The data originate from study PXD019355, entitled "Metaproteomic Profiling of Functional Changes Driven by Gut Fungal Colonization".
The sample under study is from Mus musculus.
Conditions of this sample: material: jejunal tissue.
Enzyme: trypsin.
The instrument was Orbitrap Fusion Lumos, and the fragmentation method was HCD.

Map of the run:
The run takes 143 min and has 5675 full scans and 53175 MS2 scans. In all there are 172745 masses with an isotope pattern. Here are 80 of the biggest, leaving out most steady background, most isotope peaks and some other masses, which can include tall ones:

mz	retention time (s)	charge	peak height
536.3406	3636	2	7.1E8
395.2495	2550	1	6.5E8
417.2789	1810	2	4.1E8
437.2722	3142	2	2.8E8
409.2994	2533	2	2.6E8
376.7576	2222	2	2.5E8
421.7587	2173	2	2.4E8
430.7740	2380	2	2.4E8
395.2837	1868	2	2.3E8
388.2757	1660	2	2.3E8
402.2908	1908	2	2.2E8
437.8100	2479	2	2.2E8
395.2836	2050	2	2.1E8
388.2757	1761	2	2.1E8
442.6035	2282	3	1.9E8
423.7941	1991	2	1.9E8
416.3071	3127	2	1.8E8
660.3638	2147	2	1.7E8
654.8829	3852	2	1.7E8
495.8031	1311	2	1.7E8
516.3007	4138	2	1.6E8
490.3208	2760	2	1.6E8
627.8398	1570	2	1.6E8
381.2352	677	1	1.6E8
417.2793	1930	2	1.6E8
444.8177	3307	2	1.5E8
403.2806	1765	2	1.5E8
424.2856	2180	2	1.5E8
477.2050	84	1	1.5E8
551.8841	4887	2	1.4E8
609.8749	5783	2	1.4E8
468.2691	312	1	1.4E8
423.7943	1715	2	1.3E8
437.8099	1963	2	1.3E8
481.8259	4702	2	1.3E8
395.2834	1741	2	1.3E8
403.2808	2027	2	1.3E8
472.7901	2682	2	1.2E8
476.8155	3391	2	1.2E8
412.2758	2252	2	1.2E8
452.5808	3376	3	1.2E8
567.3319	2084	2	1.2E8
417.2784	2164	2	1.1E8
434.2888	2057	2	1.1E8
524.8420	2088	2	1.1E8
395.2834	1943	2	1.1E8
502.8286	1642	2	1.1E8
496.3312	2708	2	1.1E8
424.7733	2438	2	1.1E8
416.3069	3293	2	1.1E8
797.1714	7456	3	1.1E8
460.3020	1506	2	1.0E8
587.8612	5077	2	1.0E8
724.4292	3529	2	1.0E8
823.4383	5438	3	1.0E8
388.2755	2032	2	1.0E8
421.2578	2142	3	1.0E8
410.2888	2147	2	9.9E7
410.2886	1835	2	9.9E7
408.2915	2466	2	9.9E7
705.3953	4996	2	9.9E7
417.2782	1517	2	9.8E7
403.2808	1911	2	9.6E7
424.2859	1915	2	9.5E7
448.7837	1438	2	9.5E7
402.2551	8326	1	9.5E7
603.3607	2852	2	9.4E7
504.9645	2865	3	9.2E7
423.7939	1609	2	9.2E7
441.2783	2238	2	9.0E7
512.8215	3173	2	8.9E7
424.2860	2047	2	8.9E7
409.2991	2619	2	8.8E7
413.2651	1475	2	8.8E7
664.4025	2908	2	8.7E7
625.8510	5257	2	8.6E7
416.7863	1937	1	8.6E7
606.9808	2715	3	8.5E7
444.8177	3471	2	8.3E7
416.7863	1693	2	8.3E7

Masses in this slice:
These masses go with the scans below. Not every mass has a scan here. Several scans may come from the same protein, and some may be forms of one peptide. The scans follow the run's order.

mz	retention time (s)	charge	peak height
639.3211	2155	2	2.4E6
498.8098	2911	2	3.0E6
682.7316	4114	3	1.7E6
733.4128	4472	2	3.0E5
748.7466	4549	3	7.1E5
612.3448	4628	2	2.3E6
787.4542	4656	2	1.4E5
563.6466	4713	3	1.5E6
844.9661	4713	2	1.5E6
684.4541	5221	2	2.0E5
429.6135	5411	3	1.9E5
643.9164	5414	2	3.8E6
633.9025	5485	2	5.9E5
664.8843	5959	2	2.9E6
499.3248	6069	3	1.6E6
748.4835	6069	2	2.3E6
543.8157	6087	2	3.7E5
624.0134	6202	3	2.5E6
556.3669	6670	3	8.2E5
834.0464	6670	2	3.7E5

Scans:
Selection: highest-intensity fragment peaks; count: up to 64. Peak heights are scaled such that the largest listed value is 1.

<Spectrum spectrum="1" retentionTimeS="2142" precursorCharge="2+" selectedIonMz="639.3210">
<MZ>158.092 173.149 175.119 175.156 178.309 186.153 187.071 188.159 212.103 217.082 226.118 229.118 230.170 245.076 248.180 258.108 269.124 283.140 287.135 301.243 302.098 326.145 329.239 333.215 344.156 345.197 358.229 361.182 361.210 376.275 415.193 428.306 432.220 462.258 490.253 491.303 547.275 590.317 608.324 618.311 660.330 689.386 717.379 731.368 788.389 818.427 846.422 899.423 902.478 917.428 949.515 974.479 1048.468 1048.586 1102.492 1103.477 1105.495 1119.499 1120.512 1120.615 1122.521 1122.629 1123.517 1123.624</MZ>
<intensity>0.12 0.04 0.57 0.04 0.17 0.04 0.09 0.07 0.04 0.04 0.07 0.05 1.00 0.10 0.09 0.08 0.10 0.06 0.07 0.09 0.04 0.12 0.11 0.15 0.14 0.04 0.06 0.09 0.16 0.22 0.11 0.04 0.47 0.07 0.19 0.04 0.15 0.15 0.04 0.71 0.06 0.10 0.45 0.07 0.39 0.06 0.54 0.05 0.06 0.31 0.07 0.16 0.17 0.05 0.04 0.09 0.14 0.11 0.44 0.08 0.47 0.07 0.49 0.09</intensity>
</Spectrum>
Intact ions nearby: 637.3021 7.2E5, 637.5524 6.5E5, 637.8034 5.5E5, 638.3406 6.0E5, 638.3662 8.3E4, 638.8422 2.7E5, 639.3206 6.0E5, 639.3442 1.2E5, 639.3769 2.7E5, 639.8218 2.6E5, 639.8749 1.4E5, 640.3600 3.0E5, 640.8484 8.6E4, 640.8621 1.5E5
Best match: (+229.16)-MEGAVEAGER
ID confidence: 0.99
Labelled peaks:
158.092,y1-NH3
175.119,y1
187.071,int. EG
229.118,int. VE
230.170,intact tag
258.108,int. EGA
287.135,y2-NH3
333.215,a1
344.156,y3-NH3
361.182,y3
361.210,b1
415.193,y4-NH3
432.220,y4
462.258,a2
490.253,b2
547.275,b3
590.317,a4
618.311,b4
660.330,y6
689.386,a5
717.379,b5
731.368,y7
788.389,y8
818.427,a6
846.422,b6
899.423,y9-H2O
917.428,y9
974.479,b8

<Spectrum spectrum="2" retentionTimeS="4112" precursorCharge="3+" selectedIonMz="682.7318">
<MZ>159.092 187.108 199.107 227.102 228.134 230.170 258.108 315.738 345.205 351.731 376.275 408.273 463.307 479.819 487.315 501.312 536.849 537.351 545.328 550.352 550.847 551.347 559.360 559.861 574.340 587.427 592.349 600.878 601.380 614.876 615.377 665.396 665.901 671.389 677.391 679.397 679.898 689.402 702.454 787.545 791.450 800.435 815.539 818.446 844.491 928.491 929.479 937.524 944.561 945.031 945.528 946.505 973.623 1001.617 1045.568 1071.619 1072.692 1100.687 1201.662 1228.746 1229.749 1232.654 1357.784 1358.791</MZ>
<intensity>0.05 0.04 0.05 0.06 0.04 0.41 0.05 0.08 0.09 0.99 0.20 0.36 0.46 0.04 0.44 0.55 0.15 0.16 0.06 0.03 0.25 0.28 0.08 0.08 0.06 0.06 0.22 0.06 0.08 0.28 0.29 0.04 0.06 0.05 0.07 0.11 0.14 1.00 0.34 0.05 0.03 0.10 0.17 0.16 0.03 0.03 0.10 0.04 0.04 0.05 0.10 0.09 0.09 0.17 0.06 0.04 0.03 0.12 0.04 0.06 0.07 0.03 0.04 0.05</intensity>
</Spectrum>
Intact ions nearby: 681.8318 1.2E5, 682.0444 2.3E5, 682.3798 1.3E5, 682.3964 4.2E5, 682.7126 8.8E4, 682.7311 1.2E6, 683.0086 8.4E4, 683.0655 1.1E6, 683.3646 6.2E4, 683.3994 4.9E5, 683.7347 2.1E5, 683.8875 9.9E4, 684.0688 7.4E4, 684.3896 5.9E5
Best match: (+229.16)-K(+229.16)DIWVQEPESK(+229.16)
ID confidence: 0.99
Labelled peaks:
159.092,imm. W
199.107,int. EP-CO
227.102,int. EP
228.134,int. VQ
230.170,intact tag
258.108,int. QE
345.205,y4++
351.731,b2++
376.275,y1
408.273,b3++
463.307,y2
501.312,b4++
550.847,b5++
551.347,b5++ isotope
574.340,y3-H2O
587.427,b1
592.349,y3
614.876,b6++
615.377,b6++ isotope
671.389,y4-H2O
679.397,b7++
679.898,b7++ isotope
689.402,y4
702.454,b2
787.545,a3
800.435,y5-H2O
815.539,b3
818.446,y5
928.491,y6-H2O
929.479,y6-NH3
946.505,y6
973.623,a4
1001.617,b4
1045.568,y7
1072.692,a5
1100.687,b5
1228.746,b6
1229.749,b6 isotope
1357.784,b7
1358.791,b7 isotope

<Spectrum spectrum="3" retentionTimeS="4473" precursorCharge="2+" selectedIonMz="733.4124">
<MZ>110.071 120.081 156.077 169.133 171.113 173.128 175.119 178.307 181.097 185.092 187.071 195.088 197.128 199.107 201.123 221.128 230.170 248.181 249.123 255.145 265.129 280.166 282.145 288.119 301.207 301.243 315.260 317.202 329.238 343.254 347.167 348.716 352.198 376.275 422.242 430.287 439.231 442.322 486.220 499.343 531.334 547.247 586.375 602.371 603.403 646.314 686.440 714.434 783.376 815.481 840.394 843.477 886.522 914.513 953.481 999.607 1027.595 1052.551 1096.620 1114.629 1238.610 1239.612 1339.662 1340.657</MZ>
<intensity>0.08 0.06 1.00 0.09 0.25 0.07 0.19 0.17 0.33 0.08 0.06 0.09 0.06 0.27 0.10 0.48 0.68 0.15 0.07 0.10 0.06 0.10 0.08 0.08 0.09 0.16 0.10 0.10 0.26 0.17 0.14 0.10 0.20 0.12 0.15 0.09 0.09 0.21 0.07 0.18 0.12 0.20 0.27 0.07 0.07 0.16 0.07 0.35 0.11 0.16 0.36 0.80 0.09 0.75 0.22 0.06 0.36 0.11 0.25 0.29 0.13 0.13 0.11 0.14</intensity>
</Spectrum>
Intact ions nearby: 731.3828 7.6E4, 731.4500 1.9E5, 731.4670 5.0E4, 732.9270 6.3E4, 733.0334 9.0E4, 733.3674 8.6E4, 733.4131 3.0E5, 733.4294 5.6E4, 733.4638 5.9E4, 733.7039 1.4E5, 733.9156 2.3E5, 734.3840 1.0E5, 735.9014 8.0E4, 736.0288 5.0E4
Best match: (+229.16)-VLGSQEALSPVH
ID confidence: 0.99
Labelled peaks:
110.071,imm. H
156.077,y1
169.133,int. PV-CO
171.113,int. LG
173.128,int. LS-CO
185.092,int. SP
197.128,int. PV
201.123,int. LS
230.170,intact tag
255.145,y2
301.243,a1
329.238,b1
352.198,y3
439.231,y4
442.322,b2
499.343,b3
586.375,b4
686.440,a5
714.434,b5
815.481,a6
843.477,b6
886.522,a7
914.513,b7
999.607,a8
1027.595,b8
1096.620,b9-H2O
1114.629,b9

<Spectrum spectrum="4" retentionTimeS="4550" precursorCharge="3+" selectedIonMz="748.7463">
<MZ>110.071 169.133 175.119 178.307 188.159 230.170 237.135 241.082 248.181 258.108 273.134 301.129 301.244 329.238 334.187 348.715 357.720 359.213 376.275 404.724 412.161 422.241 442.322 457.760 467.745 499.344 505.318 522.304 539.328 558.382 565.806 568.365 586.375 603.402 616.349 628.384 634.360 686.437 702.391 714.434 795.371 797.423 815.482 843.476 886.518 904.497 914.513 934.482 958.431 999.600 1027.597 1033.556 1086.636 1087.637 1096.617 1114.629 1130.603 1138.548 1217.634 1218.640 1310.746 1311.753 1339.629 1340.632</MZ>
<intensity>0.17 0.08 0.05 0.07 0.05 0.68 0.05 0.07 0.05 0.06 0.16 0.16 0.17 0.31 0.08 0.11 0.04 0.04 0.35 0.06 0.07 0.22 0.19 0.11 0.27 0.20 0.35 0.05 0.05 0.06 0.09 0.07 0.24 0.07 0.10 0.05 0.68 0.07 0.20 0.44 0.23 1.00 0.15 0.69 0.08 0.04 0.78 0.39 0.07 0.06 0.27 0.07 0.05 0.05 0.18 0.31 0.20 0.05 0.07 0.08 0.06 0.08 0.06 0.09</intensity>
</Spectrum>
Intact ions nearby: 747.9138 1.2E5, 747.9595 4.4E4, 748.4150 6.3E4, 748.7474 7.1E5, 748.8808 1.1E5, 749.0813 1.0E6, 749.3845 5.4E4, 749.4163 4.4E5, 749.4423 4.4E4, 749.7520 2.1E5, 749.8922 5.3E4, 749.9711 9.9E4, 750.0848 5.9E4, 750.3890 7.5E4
Relative to scan 3, the neutral mass is about 778.41 Da heavier. Recurring here: scan 3's b2, b3, b4, b5, b6, b7, b8 and b9. Shifted by that mass: that scan's y1 to 934.482 (y5 here), y2 to 1033.556 (y6 here), y3 to 1130.603 (y7 here), y4 to 1217.634 (y8 here).
Best match: (+229.16)-VLGSQEALSPVHYEEK(+229.16)
ID confidence: 0.99
Labelled peaks:
110.071,imm. H
230.170,intact tag
237.135,int. VH
258.108,int. QE
273.134,int. HY-CO
301.129,int. HY
301.244,a1
329.238,b1
334.187,int. PVH
376.275,y1
442.322,b2
467.745,y5++
499.344,b3
505.318,y2
558.382,a4
565.806,y7++
568.365,b4-H2O
586.375,b4
616.349,y3-H2O
634.360,y3
686.437,a5
714.434,b5
797.423,y4
815.482,a6
843.476,b6
886.518,a7
914.513,b7
934.482,y5
999.600,a8
1027.597,b8
1033.556,y6
1086.636,a9
1087.637,a9 isotope
1096.617,b9-H2O
1114.629,b9
1130.603,y7
1217.634,y8
1218.640,y8 isotope
1310.746,b11
1311.753,b11 isotope

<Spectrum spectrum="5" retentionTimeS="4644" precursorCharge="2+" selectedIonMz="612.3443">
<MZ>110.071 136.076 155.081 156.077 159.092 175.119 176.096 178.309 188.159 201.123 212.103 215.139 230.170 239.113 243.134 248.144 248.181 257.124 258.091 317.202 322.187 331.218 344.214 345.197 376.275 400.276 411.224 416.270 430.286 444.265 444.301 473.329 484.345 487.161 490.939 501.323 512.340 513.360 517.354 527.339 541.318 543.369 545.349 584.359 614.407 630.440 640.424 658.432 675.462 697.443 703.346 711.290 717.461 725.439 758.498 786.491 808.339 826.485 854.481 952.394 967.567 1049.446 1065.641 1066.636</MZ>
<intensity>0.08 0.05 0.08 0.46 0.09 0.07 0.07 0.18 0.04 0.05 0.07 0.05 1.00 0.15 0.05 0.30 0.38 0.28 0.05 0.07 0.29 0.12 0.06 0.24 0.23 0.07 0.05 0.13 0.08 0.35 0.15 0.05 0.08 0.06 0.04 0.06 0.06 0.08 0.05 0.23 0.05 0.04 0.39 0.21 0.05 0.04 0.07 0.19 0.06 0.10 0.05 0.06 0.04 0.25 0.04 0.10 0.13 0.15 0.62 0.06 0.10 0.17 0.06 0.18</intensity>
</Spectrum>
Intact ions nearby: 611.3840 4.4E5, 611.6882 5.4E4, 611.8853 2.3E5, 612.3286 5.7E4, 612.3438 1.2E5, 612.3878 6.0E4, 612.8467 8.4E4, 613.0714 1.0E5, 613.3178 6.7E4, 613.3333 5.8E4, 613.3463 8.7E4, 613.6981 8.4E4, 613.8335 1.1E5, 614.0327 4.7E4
Best match: (+229.16)-DVPALEITH
ID confidence: 0.99
Labelled peaks:
110.071,imm. H
156.077,y1
230.170,intact tag
239.113,y2-H2O
257.124,y2
317.202,a1
345.197,b1
411.224,int. PALE
416.270,a2
444.265,b2
541.318,b3
697.443,a5
725.439,b5
826.485,a6
854.481,b6
967.567,b7

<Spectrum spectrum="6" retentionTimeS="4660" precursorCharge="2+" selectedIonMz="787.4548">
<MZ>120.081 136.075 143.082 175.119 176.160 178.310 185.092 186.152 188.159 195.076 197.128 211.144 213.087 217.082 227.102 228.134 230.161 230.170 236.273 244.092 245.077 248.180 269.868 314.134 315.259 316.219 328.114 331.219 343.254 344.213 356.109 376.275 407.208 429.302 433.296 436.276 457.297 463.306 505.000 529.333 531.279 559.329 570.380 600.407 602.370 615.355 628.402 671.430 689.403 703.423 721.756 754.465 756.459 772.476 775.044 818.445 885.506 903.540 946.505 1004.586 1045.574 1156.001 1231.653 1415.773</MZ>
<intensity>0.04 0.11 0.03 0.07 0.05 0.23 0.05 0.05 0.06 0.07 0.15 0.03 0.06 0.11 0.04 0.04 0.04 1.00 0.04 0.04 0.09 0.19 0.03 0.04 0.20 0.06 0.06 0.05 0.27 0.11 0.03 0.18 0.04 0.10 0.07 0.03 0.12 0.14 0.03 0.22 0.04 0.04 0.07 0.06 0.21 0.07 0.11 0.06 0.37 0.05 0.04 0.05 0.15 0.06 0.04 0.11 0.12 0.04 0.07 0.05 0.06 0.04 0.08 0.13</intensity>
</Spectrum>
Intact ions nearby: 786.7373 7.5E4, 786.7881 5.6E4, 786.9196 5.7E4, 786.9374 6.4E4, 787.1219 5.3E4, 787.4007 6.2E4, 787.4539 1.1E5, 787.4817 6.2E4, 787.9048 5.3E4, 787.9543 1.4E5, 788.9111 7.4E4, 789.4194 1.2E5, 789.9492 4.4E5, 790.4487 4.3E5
Relative to scan 2, the neutral mass is about 472.28 Da lighter. Shared peaks include scan 2's y1, y2, y4, y5, y6 and y7. Moved by the same mass: scan 2's b3 to 343.254 (b1 here), b4 to 529.333 (b2 here), b5 to 628.402 (b3 here), b6 to 756.459 (b4 here), b7 to 885.506 (b5 here).
Best match: (+229.16)-IWVQEPESK(+229.16)
ID confidence: 0.99
Labelled peaks:
230.170,intact tag
314.134,int. PES
315.259,a1
343.254,b1
376.275,y1
463.306,y2
529.333,b2
600.407,a3
628.402,b3
689.403,y4
756.459,b4
818.445,y5
885.506,b5
946.505,y6
1045.574,y7
1231.653,y8

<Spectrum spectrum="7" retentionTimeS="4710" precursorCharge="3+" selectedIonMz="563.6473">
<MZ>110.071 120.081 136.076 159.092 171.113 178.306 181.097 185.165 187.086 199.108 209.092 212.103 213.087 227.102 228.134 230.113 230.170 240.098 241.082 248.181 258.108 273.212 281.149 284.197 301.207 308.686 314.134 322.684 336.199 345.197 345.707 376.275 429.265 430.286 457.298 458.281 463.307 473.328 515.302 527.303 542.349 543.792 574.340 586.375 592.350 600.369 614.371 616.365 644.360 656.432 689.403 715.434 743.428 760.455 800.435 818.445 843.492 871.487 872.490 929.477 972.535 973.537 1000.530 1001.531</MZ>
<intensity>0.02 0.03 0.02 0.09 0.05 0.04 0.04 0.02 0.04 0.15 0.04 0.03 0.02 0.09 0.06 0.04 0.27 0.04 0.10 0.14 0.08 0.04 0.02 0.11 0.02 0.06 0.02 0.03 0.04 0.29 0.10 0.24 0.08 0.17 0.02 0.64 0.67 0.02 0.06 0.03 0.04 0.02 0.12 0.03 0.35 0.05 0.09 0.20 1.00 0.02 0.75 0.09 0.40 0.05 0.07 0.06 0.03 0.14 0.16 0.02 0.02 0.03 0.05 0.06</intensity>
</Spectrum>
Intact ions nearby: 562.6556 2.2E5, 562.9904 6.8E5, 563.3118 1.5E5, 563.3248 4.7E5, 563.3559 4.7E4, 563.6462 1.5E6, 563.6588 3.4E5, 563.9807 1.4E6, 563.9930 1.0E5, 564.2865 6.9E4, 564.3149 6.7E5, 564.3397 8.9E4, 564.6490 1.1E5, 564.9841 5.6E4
Relative to scan 6, the neutral mass is about 115.03 Da heavier. Recurring here: scan 6's y1, y2, y4 and y5. Shifted by that mass: scan 6's b1 to 458.281 (b2 here), b2 to 644.360 (b3 here), b3 to 743.428 (b4 here), b4 to 871.487 (b5 here), b5 to 1000.530 (b6 here).
Best match: (+229.16)-DIWVQEPESK(+229.16)
ID confidence: 0.99
Labelled peaks:
159.092,imm. W
199.108,int. EP-CO
209.092,int. EP-H2O
227.102,int. EP
228.134,int. VQ
230.113,int. QE-CO
230.170,intact tag
240.098,int. QE-H2O
258.108,int. QE
314.134,int. PES
336.199,y4-H2O++
345.197,b1
376.275,y1
430.286,a2
458.281,b2
463.307,y2
574.340,y3-H2O
592.350,y3
616.365,a3
644.360,b3
689.403,y4
715.434,a4
743.428,b4
800.435,y5-H2O
818.445,y5
843.492,a5
871.487,b5
929.477,y6-NH3
972.535,a6
1000.530,b6
1001.531,b6 isotope

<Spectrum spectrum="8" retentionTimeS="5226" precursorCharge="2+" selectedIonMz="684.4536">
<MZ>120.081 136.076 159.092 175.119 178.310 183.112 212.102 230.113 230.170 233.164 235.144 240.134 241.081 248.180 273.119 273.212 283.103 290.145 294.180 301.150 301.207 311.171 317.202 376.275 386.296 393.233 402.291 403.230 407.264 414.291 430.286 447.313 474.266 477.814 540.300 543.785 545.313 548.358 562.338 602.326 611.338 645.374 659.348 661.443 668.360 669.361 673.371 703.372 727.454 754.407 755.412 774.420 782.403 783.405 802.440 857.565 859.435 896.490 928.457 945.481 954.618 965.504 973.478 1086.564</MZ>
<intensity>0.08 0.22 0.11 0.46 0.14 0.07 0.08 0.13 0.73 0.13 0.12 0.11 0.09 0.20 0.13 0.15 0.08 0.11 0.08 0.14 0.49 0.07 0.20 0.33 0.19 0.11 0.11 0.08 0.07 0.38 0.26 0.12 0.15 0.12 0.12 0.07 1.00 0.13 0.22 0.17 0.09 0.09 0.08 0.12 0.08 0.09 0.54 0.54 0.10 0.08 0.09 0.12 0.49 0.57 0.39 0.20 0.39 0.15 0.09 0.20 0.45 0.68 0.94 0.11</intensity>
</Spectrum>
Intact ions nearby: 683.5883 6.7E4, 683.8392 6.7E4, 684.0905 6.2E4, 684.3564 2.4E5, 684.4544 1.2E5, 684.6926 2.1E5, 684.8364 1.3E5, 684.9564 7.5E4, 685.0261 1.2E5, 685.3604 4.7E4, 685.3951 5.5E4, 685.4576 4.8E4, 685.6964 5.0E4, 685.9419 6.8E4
Best match: (+229.16)-AIPPVLTAK(+229.16)
ID confidence: 0.99
Labelled peaks:
230.170,intact tag
273.212,a1
294.180,int. PPV
301.207,b1
376.275,y1
386.296,a2
407.264,int. IPPV
414.291,b2
430.286,y2-NH3
447.313,y2
477.814,y7++
548.358,y3
661.443,y4
857.565,y6
954.618,y7

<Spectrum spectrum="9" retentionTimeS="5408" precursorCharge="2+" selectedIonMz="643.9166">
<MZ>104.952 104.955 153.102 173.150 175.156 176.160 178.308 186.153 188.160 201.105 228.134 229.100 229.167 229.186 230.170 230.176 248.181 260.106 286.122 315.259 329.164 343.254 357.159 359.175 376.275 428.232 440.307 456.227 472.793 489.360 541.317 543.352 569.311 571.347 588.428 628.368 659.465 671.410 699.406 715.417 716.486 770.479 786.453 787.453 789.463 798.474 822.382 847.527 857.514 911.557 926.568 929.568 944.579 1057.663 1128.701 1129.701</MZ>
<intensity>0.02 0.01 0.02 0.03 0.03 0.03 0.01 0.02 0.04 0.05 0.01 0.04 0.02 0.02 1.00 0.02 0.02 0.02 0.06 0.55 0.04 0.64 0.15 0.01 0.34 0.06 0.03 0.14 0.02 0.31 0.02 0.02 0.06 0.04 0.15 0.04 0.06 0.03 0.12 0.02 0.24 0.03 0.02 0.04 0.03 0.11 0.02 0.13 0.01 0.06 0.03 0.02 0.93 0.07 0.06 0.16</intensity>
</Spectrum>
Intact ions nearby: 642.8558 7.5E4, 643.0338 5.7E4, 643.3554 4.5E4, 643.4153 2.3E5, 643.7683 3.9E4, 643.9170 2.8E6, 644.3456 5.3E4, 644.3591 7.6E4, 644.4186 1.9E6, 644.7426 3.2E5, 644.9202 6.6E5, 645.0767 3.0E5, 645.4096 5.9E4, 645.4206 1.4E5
Best match: (+229.16)-LPMGAVIK(+229.16)
ID confidence: 0.99
Labelled peaks:
201.105,int. PM-CO
228.134,int. GAV
229.100,int. PM
230.170,intact tag
260.106,int. MGA
286.122,int. PMG
315.259,a1
343.254,b1
357.159,int. PMGA
359.175,int. MGAV
376.275,y1
440.307,b2
456.227,int. PMGAV
472.793,y7++
489.360,y2
543.352,a3
569.311,int. PMGAVI
571.347,b3
588.428,y3
628.368,b4
659.465,y4
671.410,a5
699.406,b5
716.486,y5
770.479,a6
798.474,b6
847.527,y6
911.557,b7
944.579,y7

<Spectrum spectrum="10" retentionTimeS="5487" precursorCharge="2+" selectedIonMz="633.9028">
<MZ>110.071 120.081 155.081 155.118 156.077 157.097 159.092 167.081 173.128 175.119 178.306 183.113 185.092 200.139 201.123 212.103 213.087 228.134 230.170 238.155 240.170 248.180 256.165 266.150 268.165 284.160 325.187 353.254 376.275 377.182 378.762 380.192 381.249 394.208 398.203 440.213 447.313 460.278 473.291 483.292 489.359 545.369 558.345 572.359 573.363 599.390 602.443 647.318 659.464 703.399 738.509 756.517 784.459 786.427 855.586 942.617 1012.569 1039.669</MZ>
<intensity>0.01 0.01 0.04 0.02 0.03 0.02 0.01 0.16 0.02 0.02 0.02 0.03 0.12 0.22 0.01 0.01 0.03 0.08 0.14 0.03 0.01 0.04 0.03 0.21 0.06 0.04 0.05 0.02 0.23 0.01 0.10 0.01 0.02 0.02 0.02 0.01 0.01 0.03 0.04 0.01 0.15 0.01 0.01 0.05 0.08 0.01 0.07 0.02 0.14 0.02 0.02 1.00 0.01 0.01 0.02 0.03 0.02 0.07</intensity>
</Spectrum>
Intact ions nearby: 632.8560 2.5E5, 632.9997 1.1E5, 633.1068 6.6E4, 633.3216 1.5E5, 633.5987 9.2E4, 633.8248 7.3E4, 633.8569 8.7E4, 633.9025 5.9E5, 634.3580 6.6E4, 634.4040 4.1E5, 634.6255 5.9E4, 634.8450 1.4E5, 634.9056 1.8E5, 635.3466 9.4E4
Best match: NLPSVPGLLK(+229.16)
ID confidence: 0.99
Labelled peaks:
155.081,int. PG
157.097,int. PS-CO
167.081,int. PS-H2O
185.092,int. PS
200.139,a2
228.134,b2
230.170,intact tag
266.150,int. PSV-H2O
268.165,int. PGL
284.160,int. PSV
325.187,b3
376.275,y1
378.762,y5++
381.249,int. PGLL
394.208,b4-H2O
489.359,y2
602.443,y3
659.464,y4
756.517,y5
855.586,y6
942.617,y7
1039.669,y8

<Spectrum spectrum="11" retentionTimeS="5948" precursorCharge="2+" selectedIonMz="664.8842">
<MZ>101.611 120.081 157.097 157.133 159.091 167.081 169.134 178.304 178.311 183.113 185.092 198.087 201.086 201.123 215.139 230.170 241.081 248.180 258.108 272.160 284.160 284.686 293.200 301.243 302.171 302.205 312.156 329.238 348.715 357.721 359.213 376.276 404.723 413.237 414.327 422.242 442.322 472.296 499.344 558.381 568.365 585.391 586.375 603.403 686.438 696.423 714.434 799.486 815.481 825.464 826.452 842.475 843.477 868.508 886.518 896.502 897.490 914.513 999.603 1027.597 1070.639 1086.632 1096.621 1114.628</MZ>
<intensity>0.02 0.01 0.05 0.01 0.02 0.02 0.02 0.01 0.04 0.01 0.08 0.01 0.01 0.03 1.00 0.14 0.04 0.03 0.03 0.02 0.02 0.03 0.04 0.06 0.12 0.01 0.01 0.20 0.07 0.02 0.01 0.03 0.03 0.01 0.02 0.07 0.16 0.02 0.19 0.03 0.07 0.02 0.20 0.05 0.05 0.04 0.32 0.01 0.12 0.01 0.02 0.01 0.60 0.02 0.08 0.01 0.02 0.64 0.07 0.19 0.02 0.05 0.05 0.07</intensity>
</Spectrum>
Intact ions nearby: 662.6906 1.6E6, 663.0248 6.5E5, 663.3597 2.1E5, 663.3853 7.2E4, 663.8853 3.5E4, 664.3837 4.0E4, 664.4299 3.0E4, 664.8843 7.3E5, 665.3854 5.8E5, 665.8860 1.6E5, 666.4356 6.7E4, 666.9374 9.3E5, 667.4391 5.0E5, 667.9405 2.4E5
Compared with scan 3, this peptide measures about 137.06 Da lighter. Recurring here: that scan's b2, b3, b4, b5, b6, b7, b8 and b9. Moved by the same mass: that scan's y3 to 215.139 (y2 here), y4 to 302.171 (y3 here).
Best match: (+229.16)-VLGSQEALSPV
ID confidence: 0.99
Labelled peaks:
157.097,int. SP-CO
167.081,int. SP-H2O
183.113,int. LS-H2O
185.092,int. SP
201.086,int. EA
201.123,int. LS
215.139,y2
230.170,intact tag
258.108,int. QE
272.160,int. ALS
284.160,y3-H2O
301.243,a1
302.171,y3
329.238,b1
414.327,a2
442.322,b2
499.344,b3
558.381,a4
568.365,b4-H2O
586.375,b4
686.438,a5
696.423,b5-H2O
714.434,b5
815.481,a6
825.464,b6-H2O
826.452,b6-NH3
843.477,b6
886.518,a7
896.502,b7-H2O
897.490,b7-NH3
914.513,b7
999.603,a8
1027.597,b8
1086.632,a9
1096.621,b9-H2O
1114.628,b9

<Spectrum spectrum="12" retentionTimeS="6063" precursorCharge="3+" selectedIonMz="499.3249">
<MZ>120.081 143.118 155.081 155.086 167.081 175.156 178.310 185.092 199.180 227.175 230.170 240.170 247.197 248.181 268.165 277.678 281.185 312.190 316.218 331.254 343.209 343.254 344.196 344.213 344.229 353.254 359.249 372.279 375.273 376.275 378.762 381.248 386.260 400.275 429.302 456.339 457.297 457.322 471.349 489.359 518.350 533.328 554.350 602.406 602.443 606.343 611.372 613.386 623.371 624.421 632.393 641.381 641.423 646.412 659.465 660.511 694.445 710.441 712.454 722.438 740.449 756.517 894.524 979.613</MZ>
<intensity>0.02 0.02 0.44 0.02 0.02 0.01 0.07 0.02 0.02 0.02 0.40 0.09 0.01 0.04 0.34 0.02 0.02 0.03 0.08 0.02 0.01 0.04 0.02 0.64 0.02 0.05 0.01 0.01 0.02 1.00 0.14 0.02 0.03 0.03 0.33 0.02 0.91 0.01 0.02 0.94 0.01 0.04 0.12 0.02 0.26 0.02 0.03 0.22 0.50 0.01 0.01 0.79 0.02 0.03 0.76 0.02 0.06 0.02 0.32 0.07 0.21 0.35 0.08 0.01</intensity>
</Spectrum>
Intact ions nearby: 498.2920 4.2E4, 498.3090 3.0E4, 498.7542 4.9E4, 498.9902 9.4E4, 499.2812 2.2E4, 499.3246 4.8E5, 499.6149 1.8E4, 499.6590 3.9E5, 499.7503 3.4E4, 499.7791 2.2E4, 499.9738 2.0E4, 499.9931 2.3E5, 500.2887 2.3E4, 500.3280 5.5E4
Compared with scan 10, the neutral mass is about 229.16 Da heavier. Recurring here: that scan's y1, y2, y3, y4, y5 and y5++. Shifted by that mass: that scan's b2 to 457.297, b3 to 554.350.
Best match: (+229.16)-NLPSVPGLLK(+229.16)
ID confidence: 0.99
Labelled peaks:
155.081,int. PG
167.081,int. PS-H2O
185.092,int. PS
199.180,int. LL-CO
227.175,int. LL
230.170,intact tag
268.165,int. PGL
316.218,a1
344.213,b1
359.249,y1-NH3
376.275,y1
378.762,y5++
381.248,int. PGLL
429.302,a2
457.297,b2
471.349,y2-H2O
489.359,y2
554.350,b3
602.443,y3
613.386,a4
623.371,b4-H2O
641.381,b4
659.465,y4
712.454,a5
722.438,b5-H2O
740.449,b5
756.517,y5
894.524,b7

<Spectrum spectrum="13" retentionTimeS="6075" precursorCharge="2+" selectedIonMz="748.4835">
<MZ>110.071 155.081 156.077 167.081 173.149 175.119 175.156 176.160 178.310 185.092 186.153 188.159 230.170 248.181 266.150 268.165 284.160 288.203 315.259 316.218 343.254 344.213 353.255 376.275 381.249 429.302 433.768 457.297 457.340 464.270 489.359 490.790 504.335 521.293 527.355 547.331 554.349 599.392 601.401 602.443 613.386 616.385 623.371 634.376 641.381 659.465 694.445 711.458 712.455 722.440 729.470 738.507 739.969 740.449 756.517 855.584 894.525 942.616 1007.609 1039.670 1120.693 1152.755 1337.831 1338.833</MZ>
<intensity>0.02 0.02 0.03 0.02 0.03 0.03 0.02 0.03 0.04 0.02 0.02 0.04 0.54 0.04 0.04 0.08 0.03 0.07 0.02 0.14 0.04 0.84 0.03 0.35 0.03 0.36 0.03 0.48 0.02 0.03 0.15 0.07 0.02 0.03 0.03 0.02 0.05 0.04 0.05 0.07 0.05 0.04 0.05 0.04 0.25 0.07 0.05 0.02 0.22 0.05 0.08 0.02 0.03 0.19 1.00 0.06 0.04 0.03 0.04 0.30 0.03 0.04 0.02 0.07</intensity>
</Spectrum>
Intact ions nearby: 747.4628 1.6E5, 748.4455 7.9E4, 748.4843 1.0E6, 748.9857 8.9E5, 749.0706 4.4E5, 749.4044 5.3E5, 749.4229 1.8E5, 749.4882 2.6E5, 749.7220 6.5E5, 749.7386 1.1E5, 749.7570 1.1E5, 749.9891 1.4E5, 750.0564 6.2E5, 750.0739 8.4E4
The same neutral mass as scan 12, at another charge and at about the same time. Recurring here: scan 12's b4, b5, b7, y1, y2, y3, y4 and y5.
Best match: (+229.16)-NLPSVPGLLK(+229.16)
ID confidence: 0.99
Labelled peaks:
155.081,int. PG
167.081,int. PS-H2O
185.092,int. PS
230.170,intact tag
266.150,int. PSV-H2O
268.165,int. PGL
284.160,int. PSV
316.218,a1
344.213,b1
376.275,y1
381.249,int. PGLL
429.302,a2
457.297,b2
489.359,y2
554.349,b3
602.443,y3
613.386,a4
623.371,b4-H2O
641.381,b4
659.465,y4
712.455,a5
722.440,b5-H2O
739.969,prec-NH3++
740.449,b5
756.517,y5
855.584,y6
894.525,b7
942.616,y7
1007.609,b8
1039.670,y8
1120.693,b9
1152.755,y9

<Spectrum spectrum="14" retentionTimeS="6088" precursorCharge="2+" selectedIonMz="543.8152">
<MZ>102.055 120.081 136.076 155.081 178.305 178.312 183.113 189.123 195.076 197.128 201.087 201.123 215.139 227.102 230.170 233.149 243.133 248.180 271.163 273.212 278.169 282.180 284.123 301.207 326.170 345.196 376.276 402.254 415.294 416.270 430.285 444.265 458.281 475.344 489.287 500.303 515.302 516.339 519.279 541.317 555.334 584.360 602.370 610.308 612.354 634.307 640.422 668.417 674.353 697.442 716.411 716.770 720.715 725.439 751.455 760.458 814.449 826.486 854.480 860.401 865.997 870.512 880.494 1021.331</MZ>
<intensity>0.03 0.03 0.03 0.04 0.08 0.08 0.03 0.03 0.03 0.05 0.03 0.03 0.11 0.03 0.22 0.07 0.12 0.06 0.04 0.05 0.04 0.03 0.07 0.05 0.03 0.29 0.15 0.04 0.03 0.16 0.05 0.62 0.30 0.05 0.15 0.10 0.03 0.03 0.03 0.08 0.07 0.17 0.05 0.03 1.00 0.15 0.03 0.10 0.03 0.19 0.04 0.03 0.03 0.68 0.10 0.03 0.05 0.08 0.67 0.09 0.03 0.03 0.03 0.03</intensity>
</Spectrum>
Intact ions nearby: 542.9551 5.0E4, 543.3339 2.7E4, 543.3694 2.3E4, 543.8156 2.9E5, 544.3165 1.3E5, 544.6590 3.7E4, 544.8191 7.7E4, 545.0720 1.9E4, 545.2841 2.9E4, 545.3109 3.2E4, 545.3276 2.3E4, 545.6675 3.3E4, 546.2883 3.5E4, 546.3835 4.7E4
Compared with scan 5, the neutral mass is about 137.06 Da lighter. Recurring here: scan 5's b1, b2, b3, b5 and b6.
Best match: (+229.16)-DVPALEIT
ID confidence: 0.98
Labelled peaks:
102.055,y1-H2O
197.128,int. VP
215.139,y2-H2O
230.170,intact tag
233.149,y2
243.133,int. LE
282.180,int. PAL
345.196,b1
416.270,a2
444.265,b2
541.317,b3
584.360,a4
612.354,b4
697.442,a5
725.439,b5
826.486,a6
854.480,b6

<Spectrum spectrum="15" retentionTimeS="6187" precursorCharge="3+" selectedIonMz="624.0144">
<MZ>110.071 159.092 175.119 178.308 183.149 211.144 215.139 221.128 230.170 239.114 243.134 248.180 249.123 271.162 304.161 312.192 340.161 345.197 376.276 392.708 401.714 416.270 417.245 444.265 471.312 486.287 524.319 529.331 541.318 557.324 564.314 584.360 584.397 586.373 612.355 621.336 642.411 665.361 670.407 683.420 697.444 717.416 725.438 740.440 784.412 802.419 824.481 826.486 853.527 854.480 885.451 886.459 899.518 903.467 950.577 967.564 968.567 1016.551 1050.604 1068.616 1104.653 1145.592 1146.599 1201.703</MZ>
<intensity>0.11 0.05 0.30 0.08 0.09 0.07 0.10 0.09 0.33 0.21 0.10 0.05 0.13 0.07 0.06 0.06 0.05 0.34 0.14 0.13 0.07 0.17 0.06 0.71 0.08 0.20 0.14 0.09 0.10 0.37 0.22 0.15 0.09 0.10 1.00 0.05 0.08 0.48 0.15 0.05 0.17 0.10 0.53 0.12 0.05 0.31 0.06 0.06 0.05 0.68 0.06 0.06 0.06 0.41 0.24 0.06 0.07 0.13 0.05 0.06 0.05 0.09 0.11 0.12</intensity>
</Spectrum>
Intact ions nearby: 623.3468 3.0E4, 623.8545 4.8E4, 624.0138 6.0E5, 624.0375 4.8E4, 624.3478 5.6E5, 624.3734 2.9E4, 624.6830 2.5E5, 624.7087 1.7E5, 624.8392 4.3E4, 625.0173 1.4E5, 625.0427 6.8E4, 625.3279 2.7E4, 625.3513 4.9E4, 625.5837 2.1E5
Against scan 5, the neutral mass is about 646.35 Da heavier. Shared peaks include that scan's b1, b2, b3, b5, b6 and b7. Moved by the same mass: scan 5's y1 to 802.419 (y6 here), y2 to 903.467 (y7 here).
Best match: (+229.16)-DVPALEITHTFLER
ID confidence: 0.99
Labelled peaks:
110.071,imm. H
175.119,y1
215.139,int. IT
221.128,int. TF-CO
230.170,intact tag
239.114,int. TH
243.134,int. LE
249.123,int. TF
304.161,y2
340.161,int. THT
345.197,b1
392.708,y6-H2O++
401.714,y6++
416.270,a2
417.245,y3
444.265,b2
541.318,b3
564.314,y4
584.360,a4
612.355,b4
665.361,y5
697.444,a5
725.438,b5
784.412,y6-H2O
802.419,y6
826.486,a6
854.480,b6
885.451,y7-H2O
886.459,y7-H2O isotope
903.467,y7
967.564,b7
1016.551,y8
1050.604,b8-H2O
1068.616,b8
1145.592,y9
1146.599,y9 isotope

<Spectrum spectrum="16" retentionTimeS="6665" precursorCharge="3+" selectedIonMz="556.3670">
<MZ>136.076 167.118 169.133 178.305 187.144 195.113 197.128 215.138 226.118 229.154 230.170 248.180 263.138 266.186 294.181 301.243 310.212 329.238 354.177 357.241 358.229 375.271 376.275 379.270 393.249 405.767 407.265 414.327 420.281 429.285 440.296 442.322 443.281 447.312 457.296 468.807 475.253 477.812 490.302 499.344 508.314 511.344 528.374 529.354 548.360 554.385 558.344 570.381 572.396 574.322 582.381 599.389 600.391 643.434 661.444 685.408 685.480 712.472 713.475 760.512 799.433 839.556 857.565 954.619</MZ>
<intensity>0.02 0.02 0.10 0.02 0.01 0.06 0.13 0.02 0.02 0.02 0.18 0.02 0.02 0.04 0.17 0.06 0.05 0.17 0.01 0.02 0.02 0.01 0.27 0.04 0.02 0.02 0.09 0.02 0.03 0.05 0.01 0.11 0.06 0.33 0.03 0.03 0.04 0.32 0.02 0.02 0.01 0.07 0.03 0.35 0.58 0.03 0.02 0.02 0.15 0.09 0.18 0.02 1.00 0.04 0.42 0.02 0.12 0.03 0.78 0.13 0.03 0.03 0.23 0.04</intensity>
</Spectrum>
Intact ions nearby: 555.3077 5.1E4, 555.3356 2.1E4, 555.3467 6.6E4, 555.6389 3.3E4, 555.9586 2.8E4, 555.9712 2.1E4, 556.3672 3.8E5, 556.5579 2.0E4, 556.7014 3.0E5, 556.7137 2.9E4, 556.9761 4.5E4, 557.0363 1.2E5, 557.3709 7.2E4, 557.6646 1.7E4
Compared with scan 8, this peptide measures about 299.19 Da heavier. Recurring here: that scan's y1, y2, y3, y4, y6, y7 and y7++. Moved by the same mass: scan 8's b1 to 600.391 (b4 here), b2 to 713.475 (b5 here).
Best match: (+229.16)-VISAIPPVLTAK(+229.16)
ID confidence: 0.99
Labelled peaks:
167.118,int. PP-CO
169.133,int. PV-CO
187.144,int. LT-CO
195.113,int. PP
197.128,int. PV
215.138,int. LT
230.170,intact tag
294.181,int. PPV
301.243,a1
310.212,int. PVL
329.238,b1
376.275,y1
407.265,int. IPPV
414.327,a2
420.281,y6-H2O++
429.285,y6++
442.322,b2
447.312,y2
468.807,y7-H2O++
477.812,y7++
508.314,int. PPVLT
511.344,b3-H2O
529.354,b3
548.360,y3
572.396,a4
582.381,b4-H2O
600.391,b4
643.434,y4-H2O
661.444,y4
685.480,a5
713.475,b5
760.512,y5
839.556,y6-H2O
857.565,y6
954.619,y7

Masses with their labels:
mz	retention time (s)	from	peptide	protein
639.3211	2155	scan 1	(+229.16)-MEGAVEAGER	Maoa (or a close relative)
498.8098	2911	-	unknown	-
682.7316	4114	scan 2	(+229.16)-K(+229.16)DIWVQEPESK(+229.16)	Maoa
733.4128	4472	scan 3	(+229.16)-VLGSQEALSPVH	Maoa
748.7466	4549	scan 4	(+229.16)-VLGSQEALSPVHYEEK(+229.16)	Maoa
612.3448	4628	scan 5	(+229.16)-DVPALEITH	Maoa
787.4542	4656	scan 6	(+229.16)-IWVQEPESK(+229.16)	Maoa
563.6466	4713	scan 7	(+229.16)-DIWVQEPESK(+229.16)	Maoa
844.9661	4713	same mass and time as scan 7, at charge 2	(+229.16)-DIWVQEPESK(+229.16)	Maoa
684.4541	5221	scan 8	(+229.16)-AIPPVLTAK(+229.16)	Maoa
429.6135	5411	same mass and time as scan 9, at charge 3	(+229.16)-LPMGAVIK(+229.16)	Maoa
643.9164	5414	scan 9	(+229.16)-LPMGAVIK(+229.16)	Maoa
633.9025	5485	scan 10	NLPSVPGLLK(+229.16)	Maoa
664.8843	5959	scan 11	(+229.16)-VLGSQEALSPV	Maoa
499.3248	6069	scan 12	(+229.16)-NLPSVPGLLK(+229.16)	Maoa
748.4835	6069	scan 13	(+229.16)-NLPSVPGLLK(+229.16)	Maoa
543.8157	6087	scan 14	(+229.16)-DVPALEIT	Maoa
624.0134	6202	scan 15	(+229.16)-DVPALEITHTFLER	Maoa
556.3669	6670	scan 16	(+229.16)-VISAIPPVLTAK(+229.16)	Maoa
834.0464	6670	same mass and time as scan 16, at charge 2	(+229.16)-VISAIPPVLTAK(+229.16)	Maoa

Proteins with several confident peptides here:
- Scans 1, 2, 3, 4, 5, 6, 7, 8, 9, 10, 11, 12, 13, 14, 15 and 16: 14 peptides of Amine oxidase [flavin-containing] A (Maoa, Q64133). These scans cover residues 269-280, 298-305, 380-395, 445-454 and 469-503 of its 526 residues. 1 of the peptides could also come from a close relative.